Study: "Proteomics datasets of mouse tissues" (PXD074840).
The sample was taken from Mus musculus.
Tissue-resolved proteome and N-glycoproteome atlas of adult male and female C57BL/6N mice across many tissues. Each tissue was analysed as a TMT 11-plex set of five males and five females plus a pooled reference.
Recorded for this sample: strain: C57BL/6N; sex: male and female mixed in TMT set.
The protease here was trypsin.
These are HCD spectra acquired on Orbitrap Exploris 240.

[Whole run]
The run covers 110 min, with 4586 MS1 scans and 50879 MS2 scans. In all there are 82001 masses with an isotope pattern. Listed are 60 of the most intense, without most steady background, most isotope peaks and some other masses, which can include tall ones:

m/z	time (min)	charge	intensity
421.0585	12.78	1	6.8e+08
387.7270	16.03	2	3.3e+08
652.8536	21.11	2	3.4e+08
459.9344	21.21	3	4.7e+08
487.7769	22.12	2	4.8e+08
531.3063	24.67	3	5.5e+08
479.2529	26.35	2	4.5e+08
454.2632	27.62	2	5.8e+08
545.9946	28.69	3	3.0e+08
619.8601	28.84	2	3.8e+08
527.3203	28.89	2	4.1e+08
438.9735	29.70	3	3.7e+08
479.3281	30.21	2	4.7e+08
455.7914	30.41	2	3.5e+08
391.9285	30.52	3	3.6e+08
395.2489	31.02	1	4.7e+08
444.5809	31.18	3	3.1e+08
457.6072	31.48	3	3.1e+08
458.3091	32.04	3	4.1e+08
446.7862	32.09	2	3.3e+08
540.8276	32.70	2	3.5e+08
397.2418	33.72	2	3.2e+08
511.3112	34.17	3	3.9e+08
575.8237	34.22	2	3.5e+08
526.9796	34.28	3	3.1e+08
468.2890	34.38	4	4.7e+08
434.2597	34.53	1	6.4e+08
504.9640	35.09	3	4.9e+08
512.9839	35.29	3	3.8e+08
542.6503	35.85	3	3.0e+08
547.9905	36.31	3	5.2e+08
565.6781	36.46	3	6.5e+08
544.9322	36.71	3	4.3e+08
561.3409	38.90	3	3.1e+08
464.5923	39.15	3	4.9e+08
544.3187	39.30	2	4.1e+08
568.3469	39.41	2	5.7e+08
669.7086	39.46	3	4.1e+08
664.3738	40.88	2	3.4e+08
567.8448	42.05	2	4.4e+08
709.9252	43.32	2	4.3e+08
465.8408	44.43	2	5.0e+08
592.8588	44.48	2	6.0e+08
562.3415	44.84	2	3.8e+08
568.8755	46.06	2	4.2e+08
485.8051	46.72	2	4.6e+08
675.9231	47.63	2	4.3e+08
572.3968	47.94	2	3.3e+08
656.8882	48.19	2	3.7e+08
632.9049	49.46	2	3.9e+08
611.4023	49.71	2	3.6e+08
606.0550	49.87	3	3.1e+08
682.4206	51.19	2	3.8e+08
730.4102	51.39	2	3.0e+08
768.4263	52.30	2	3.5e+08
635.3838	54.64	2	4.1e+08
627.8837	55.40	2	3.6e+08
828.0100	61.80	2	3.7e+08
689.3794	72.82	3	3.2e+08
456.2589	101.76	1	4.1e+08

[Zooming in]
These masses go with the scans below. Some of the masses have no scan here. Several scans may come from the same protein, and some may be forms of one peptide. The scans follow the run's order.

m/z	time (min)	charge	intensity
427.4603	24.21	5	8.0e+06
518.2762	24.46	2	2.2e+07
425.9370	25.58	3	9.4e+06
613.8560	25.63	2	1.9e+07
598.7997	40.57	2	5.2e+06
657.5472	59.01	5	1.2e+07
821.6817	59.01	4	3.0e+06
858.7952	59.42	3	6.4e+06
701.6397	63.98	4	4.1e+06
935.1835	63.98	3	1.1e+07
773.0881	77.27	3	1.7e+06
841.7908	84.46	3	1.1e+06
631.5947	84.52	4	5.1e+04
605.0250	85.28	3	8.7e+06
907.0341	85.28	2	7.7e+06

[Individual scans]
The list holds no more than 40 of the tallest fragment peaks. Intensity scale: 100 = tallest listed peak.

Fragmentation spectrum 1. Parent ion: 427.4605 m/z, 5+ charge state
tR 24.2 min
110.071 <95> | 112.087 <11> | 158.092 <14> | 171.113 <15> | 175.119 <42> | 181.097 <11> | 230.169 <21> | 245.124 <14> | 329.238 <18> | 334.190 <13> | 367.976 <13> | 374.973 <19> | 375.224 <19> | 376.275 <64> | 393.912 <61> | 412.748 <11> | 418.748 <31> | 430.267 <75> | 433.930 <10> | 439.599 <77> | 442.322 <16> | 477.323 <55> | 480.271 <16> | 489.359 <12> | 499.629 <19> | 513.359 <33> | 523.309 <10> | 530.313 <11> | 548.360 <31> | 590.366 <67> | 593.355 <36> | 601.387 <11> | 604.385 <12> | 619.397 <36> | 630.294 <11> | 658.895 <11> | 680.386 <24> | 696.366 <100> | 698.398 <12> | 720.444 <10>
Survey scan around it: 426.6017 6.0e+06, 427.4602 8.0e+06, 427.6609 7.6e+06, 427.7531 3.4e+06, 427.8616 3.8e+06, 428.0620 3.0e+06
Assignment: [TMT6plex]-VIAHGK[TMT6plex]DHPTAATK[TMT6plex]
Chance of being right: 99%
Also possible: none in contention
Source protein: Pyruvate carboxylase, mitochondrial (Pc, Q05920)
Labelled peaks:
110.071	H immonium
230.169	whole tag
329.238	b1
376.275	y1
393.912	b7+++
439.599	b8+++
442.322	b2
477.323	y2
513.359	b3
530.313	internal GK[TMT6plex]D
548.360	y3
590.366	b7++
601.387	y4-H2O
619.397	y4
658.895	b8++
720.444	y5

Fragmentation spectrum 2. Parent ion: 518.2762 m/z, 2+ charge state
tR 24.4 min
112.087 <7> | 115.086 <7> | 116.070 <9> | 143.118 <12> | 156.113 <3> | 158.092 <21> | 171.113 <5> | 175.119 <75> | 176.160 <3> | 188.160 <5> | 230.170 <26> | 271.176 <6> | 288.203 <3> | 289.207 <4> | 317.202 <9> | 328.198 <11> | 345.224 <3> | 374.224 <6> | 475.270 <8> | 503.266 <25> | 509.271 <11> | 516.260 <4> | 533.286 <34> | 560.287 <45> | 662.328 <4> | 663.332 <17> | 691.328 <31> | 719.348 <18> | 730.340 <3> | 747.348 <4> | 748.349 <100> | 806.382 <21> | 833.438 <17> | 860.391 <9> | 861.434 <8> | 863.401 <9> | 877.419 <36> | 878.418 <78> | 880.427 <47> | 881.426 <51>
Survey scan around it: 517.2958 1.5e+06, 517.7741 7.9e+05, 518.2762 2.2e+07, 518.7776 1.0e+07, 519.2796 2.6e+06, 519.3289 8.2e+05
Assignment: [TMT6plex]-SGEGMGIR
Chance of being right: 99%
Also possible: none in contention
Source protein: Pyruvate carboxylase, mitochondrial (Pc, Q05920)
Labelled peaks:
112.087	R-NH3 immonium
143.118	internal GI-CO
158.092	y1-NH3
171.113	internal GI
175.119	y1
230.170	whole tag
271.176	y2-NH3
288.203	y2
289.207	a1
317.202	b1
328.198	y3-NH3
345.224	y3
374.224	b2
475.270	a3
503.266	b3
509.271	p-H2O++
516.260	y5-NH3
533.286	y5
560.287	b4
662.328	y6
663.332	a5
691.328	b5
719.348	y7
730.340	b6-H2O
748.349	b6
833.438	a7
861.434	b7

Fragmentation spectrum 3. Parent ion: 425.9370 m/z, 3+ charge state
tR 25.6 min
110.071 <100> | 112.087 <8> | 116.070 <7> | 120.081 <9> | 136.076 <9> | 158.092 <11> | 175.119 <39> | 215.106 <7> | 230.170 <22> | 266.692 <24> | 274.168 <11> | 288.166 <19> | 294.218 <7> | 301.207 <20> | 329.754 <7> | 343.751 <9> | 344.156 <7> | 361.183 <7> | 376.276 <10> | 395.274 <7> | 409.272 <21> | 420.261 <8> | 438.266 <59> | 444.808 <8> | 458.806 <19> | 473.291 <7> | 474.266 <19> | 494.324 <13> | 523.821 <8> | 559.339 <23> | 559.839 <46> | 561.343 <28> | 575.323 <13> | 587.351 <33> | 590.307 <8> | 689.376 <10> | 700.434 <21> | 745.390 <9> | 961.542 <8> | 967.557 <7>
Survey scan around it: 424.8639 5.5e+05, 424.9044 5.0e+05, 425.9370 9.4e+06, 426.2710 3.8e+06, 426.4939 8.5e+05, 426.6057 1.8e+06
Assignment: [TMT6plex]-K[TMT6plex]VMVANR
Chance of being right: 99%
Also possible: none in contention
Source protein: Pyruvate carboxylase, mitochondrial (Pc, Q05920)
Labelled peaks:
112.087	R-NH3 immonium
158.092	y1-NH3
175.119	y1
230.170	whole tag
294.218	b1++
343.751	b2++
409.272	b3++
420.261	p-NH3+++
458.806	b4++
494.324	b5++
590.307	y5
689.376	y6

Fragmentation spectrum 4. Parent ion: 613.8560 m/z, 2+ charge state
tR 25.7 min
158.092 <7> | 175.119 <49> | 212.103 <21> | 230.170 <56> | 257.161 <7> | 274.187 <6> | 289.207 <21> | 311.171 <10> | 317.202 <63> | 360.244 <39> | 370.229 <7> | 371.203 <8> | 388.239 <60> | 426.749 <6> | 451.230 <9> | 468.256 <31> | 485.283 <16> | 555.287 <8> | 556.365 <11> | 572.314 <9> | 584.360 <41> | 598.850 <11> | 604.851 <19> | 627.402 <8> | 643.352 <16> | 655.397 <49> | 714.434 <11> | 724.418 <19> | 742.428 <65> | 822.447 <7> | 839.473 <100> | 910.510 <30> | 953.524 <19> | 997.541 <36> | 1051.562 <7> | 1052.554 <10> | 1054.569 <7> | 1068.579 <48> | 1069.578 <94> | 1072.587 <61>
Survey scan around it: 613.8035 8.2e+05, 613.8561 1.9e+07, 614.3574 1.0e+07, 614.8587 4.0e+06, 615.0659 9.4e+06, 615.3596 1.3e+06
Assignment: [TMT6plex]-SAPVASPNVR
Chance of being right: 99%
Also possible: none in contention
Source protein: Pyruvate carboxylase, mitochondrial (Pc, Q05920)
Labelled peaks:
158.092	y1-NH3
175.119	y1
212.103	internal PN
230.170	whole tag
257.161	y2-NH3
274.187	y2
289.207	a1
311.171	internal PNV
317.202	b1
360.244	a2
370.229	b2-H2O
371.203	y3-NH3
388.239	b2
468.256	y4-NH3
555.287	y5-NH3
556.365	a4
572.314	y5
584.360	b4
604.851	p-H2O++
627.402	a5
643.352	y6
655.397	b5
714.434	a6
724.418	b6-H2O
742.428	b6
822.447	y8-NH3
910.510	y9
953.524	b8

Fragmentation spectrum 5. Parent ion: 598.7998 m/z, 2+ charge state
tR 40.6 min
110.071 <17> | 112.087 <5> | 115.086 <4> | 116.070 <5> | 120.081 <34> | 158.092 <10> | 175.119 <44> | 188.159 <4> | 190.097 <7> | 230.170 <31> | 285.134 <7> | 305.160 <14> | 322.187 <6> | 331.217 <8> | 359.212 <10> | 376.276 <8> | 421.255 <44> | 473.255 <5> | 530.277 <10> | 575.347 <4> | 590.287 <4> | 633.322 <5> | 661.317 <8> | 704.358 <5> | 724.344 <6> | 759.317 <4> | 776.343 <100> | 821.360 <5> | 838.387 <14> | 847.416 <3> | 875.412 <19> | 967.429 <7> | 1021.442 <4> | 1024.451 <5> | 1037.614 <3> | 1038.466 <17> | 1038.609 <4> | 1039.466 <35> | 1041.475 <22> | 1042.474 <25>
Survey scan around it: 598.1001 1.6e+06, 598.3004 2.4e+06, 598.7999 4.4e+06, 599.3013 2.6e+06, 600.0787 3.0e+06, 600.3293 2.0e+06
Assignment: [TMT6plex]-ENGMDVFR
Chance of being right: 99%
Also possible: none in contention
Source protein: Pyruvate carboxylase, mitochondrial (Pc, Q05920)
Labelled peaks:
112.087	R-NH3 immonium
120.081	F immonium
158.092	y1-NH3
175.119	y1
230.170	whole tag
305.160	y2-NH3
322.187	y2
331.217	a1
359.212	b1
421.255	y3
473.255	b2
530.277	b3
590.287	p-NH3++
633.322	a4
661.317	b4
724.344	y6
759.317	b5-NH3
776.343	b5
821.360	y7-NH3
838.387	y7
847.416	a6
875.412	b6

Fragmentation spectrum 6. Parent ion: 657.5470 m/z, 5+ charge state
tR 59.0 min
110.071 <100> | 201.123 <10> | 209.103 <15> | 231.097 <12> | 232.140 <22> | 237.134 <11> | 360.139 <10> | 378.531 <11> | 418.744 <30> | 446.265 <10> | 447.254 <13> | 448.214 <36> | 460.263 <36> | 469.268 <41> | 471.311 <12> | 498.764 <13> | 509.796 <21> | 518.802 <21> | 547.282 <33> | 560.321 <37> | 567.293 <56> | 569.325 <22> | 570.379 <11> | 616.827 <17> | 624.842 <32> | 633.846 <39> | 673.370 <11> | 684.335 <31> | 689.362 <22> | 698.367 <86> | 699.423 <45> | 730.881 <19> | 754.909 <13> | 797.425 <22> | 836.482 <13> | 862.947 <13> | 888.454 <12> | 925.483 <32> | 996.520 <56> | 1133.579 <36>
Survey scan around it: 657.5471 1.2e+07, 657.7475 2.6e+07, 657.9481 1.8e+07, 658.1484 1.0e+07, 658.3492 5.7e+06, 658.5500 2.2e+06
Assignment: [TMT6plex]-LQVEHTVTEEITDVDLVHAQIHVSEGR
Chance of being right: 99%
Also possible: none in contention
Source protein: Pyruvate carboxylase, mitochondrial (Pc, Q05920)
Labelled peaks:
110.071	H immonium
201.123	internal TV
209.103	internal HA
231.097	internal TE
232.140	y2
237.134	internal VH
360.139	internal TEE
378.531	y10+++
418.744	b5++
448.214	y4
460.263	b6-H2O++
469.268	b6++
471.311	b2
498.764	y9++
509.796	b7-H2O++
518.802	b7++
547.282	y5
560.321	b8-H2O++
567.293	y10++
569.325	b8++
570.379	b3
616.827	y11++
624.842	b9-H2O++
633.846	b9++
673.370	y12++
684.335	y6
689.362	b10-H2O++
698.367	b10++
699.423	b4
730.881	y13++
754.909	b11++
797.425	y7
836.482	b5
862.947	b13++
888.454	y16++
925.483	y8
996.520	y9
1133.579	y10

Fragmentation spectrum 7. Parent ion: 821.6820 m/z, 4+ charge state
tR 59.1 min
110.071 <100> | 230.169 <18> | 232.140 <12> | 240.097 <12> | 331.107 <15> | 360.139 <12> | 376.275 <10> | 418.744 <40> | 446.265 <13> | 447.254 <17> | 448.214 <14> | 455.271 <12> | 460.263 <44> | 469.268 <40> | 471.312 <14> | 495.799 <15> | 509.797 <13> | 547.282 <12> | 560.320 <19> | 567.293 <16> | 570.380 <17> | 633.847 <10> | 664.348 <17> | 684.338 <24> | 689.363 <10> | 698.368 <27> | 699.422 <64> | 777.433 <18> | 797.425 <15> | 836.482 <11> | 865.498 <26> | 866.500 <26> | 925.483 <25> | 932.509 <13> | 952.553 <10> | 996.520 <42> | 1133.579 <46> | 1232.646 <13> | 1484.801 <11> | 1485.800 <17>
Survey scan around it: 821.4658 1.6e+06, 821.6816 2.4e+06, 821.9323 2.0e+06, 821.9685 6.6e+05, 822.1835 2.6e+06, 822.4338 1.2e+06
Same neutral mass as scan 6, at another charge and at about the same time. Shared peaks include scan 6's y4, y5, y6, y7, y8, y9, y10 and y10++.
Assignment: [TMT6plex]-LQVEHTVTEEITDVDLVHAQIHVSEGR
Chance of being right: 99%
Also possible: none in contention
Source protein: Pyruvate carboxylase, mitochondrial (Pc, Q05920)
Labelled peaks:
110.071	H immonium
230.169	whole tag
232.140	y2
360.139	internal TEE
418.744	b5++
448.214	y4
460.263	b6-H2O++
469.268	b6++
471.312	b2
509.797	b7-H2O++
547.282	y5
560.320	b8-H2O++
567.293	y10++
570.380	b3
633.847	b9++
684.338	y6
689.363	b10-H2O++
698.368	b10++
699.422	b4
797.425	y7
836.482	b5
925.483	y8
996.520	y9
1133.579	y10
1232.646	y11

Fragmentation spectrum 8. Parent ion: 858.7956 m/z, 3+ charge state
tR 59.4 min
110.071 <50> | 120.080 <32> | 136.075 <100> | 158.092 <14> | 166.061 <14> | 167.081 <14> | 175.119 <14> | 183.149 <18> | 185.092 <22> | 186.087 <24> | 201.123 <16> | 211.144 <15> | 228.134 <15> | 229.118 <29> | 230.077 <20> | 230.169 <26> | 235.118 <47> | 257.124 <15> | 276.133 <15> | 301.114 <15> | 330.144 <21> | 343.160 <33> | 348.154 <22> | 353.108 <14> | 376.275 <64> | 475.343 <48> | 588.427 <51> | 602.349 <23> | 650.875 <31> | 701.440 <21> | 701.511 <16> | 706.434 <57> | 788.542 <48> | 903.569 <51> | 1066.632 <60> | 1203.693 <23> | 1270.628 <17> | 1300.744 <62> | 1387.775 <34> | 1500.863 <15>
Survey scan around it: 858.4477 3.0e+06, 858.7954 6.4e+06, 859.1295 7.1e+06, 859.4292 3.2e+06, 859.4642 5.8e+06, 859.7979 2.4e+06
Assignment: LDNASAFQGAVISPHYDSLLVK[TMT6plex]
Chance of being right: 99%
Also possible: none in contention
Source protein: Pyruvate carboxylase, mitochondrial (Pc, Q05920)
Labelled peaks:
110.071	H immonium
120.080	F immonium
136.075	Y immonium
158.092	internal NA-CO
167.081	internal SP-H2O
185.092	internal SP
186.087	internal NA
201.123	a2
228.134	internal GAV
229.118	b2
230.077	internal DN
230.169	whole tag
235.118	internal PH
257.124	internal QGA
276.133	internal FQ
301.114	internal DNA
343.160	b3
376.275	y1
475.343	y2
588.427	y3
602.349	y8++
650.875	y9++
701.511	y4
788.542	y5
903.569	y6
1066.632	y7
1203.693	y8
1300.744	y9
1387.775	y10
1500.863	y11

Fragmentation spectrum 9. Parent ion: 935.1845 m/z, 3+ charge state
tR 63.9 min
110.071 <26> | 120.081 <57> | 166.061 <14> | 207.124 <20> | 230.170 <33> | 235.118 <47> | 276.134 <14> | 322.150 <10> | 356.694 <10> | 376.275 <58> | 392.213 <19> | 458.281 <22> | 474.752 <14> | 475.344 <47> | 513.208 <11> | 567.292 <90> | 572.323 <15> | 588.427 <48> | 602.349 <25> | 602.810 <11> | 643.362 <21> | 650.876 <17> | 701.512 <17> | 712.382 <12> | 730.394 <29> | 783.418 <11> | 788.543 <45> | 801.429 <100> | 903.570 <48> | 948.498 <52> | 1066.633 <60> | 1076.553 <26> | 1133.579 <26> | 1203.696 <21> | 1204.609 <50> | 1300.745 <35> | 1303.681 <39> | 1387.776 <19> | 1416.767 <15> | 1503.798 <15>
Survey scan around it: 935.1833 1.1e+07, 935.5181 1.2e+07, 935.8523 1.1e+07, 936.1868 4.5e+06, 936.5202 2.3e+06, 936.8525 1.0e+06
Compared with scan 8, this peptide measures about 229.17 Da heavier. Recurring here: scan 8's y5, y6, y7, y8, y8++, y9, y9++ and y10. Moved by the same mass: scan 8's b2 to 458.281, b3 to 572.323.
Assignment: [TMT6plex]-LDNASAFQGAVISPHYDSLLVK[TMT6plex]
Chance of being right: 99%
Also possible: none in contention
Source protein: Pyruvate carboxylase, mitochondrial (Pc, Q05920)
Labelled peaks:
110.071	H immonium
120.081	F immonium
207.124	internal PH-CO
230.170	whole tag
235.118	internal PH
276.134	internal FQ
322.150	internal SPH
376.275	y1
458.281	b2
475.344	y2
513.208	internal PHYD
572.323	b3
588.427	y3
602.349	y8++
643.362	b4
650.876	y9++
701.512	y4
712.382	b5-H2O
730.394	b5
783.418	b6-H2O
788.543	y5
801.429	b6
903.570	y6
948.498	b7
1066.633	y7
1076.553	b8
1133.579	b9
1203.696	y8
1204.609	b10
1300.745	y9
1303.681	b11
1387.776	y10
1416.767	b12
1503.798	b13

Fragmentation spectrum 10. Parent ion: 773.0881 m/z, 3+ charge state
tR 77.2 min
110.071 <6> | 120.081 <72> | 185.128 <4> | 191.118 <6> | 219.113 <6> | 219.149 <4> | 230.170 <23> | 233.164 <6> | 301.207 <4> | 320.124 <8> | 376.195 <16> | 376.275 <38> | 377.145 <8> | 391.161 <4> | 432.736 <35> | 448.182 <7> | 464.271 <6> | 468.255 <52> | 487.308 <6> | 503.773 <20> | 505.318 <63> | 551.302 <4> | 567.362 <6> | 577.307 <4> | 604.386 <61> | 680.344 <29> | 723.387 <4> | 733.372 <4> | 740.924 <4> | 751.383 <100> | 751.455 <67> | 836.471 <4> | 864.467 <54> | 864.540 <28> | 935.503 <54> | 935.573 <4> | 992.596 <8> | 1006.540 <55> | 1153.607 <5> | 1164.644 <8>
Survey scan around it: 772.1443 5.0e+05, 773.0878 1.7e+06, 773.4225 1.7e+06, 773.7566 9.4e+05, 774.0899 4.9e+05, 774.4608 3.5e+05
Assignment: [TMT6plex]-AYSEALAAFGN[Deamidated]GALFVEK[TMT6plex]
Chance of being right: 95%
Also possible: none in contention
Source protein: Pyruvate carboxylase, mitochondrial (Pc, Q05920)
Labelled peaks:
120.081	F immonium
185.128	internal AL
191.118	internal AF-CO
219.113	internal AF
230.170	whole tag
301.207	b1
320.124	internal FGN[Deamidated]
376.275	y1
377.145	internal FGN[Deamidated]G
391.161	internal AFGN[Deamidated]
464.271	b2
487.308	y2-H2O
505.318	y2
551.302	b3
604.386	y3
680.344	b4
723.387	a5
733.372	b5-H2O
751.383	b5
751.455	y4
836.471	a6
864.467	b6
864.540	y5
935.503	b7
935.573	y6
992.596	y7
1006.540	b8
1153.607	b9
1164.644	y9

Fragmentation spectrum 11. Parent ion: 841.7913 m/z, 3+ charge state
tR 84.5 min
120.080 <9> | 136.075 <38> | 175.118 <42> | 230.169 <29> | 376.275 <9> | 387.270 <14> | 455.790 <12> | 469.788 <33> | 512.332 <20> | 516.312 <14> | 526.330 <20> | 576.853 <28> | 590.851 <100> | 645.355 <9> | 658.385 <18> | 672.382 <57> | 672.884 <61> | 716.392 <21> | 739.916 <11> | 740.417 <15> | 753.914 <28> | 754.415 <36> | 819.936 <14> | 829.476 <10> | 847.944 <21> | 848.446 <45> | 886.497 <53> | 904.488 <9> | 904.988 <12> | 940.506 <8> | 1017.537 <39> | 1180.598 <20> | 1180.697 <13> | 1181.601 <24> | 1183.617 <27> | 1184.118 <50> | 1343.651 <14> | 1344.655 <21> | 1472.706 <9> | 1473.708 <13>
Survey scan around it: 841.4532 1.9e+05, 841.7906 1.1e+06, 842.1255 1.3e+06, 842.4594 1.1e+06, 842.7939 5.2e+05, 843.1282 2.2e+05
Assignment: [TMT6plex]-TK[TMT6plex]YSLEYYMGLAEELVR
Chance of being right: 99%
Also possible: none in contention
Source protein: Pyruvate carboxylase, mitochondrial (Pc, Q05920)
Labelled peaks:
136.075	Y immonium
175.118	y1
230.169	whole tag
387.270	y3
469.788	b4++
516.312	y4
526.330	b5++
590.851	b6++
645.355	y5
672.382	b7++
672.884	b7++ 13C
716.392	y6
753.914	b8++
754.415	b8++ 13C
829.476	y7
847.944	b10++
886.497	y8
904.488	b11++
904.988	b11++ 13C
1017.537	y9
1180.598	y10
1180.697	b6
1181.601	y10 13C
1343.651	y11
1344.655	y11 13C
1472.706	y12
1473.708	y12 13C

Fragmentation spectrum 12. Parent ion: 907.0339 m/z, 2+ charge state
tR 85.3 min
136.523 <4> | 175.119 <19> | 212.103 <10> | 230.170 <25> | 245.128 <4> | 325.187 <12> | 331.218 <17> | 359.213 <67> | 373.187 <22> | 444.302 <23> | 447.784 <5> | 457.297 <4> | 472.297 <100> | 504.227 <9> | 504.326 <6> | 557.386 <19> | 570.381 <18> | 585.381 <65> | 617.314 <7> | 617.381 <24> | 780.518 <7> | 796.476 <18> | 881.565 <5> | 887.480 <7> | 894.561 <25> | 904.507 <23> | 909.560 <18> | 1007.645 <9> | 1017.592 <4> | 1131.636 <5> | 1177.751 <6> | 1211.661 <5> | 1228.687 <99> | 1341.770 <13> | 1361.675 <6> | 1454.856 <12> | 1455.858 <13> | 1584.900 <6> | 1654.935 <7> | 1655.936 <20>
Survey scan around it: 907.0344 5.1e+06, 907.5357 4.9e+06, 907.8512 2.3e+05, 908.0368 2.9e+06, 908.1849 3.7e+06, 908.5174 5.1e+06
Assignment: [TMT6plex]-ELIPNIPFQMLLR
Chance of being right: 99%
Also possible: none in contention
Source protein: Pyruvate carboxylase, mitochondrial (Pc, Q05920)
Labelled peaks:
175.119	y1
212.103	internal PN
230.170	whole tag
245.128	internal PF
325.187	internal IPN
331.218	a1
359.213	b1
373.187	internal PFQ
444.302	a2
472.297	b2
504.227	internal PFQM
557.386	a3
585.381	b3
617.314	internal PFQML
796.476	b5
881.565	a6
887.480	y7-NH3
904.507	y7
909.560	b6
1017.592	y8
1131.636	y9
1211.661	y10-NH3
1228.687	y10
1341.770	y11
1454.856	y12
1455.858	y12 13C

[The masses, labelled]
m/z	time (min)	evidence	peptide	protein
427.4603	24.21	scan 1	[TMT6plex]-VIAHGK[TMT6plex]DHPTAATK[TMT6plex]	Pc
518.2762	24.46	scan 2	[TMT6plex]-SGEGMGIR	Pc
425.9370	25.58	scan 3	[TMT6plex]-K[TMT6plex]VMVANR	Pc
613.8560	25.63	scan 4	[TMT6plex]-SAPVASPNVR	Pc
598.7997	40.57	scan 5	[TMT6plex]-ENGMDVFR	Pc
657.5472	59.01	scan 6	[TMT6plex]-LQVEHTVTEEITDVDLVHAQIHVSEGR	Pc
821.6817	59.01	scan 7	[TMT6plex]-LQVEHTVTEEITDVDLVHAQIHVSEGR	Pc
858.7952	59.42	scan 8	LDNASAFQGAVISPHYDSLLVK[TMT6plex]	Pc
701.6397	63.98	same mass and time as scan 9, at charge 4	[TMT6plex]-LDNASAFQGAVISPHYDSLLVK[TMT6plex]	Pc
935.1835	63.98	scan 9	[TMT6plex]-LDNASAFQGAVISPHYDSLLVK[TMT6plex]	Pc
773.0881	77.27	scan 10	[TMT6plex]-AYSEALAAFGN[Deamidated]GALFVEK[TMT6plex]	Pc
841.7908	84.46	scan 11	[TMT6plex]-TK[TMT6plex]YSLEYYMGLAEELVR	Pc
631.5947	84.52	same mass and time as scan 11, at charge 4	[TMT6plex]-TK[TMT6plex]YSLEYYMGLAEELVR	Pc
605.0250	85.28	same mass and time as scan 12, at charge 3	[TMT6plex]-ELIPNIPFQMLLR	Pc
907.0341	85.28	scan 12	[TMT6plex]-ELIPNIPFQMLLR	Pc

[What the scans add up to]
- Scans 1, 2, 3, 4, 5, 6, 7, 8, 9, 10, 11 and 12: 10 peptides of Pyruvate carboxylase, mitochondrial (Pc, Q05920). These scans cover residues 21-30, 39-45, 220-237, 329-355, 399-442, 632-644, 668-675 and 716-732 of its 1178 residues.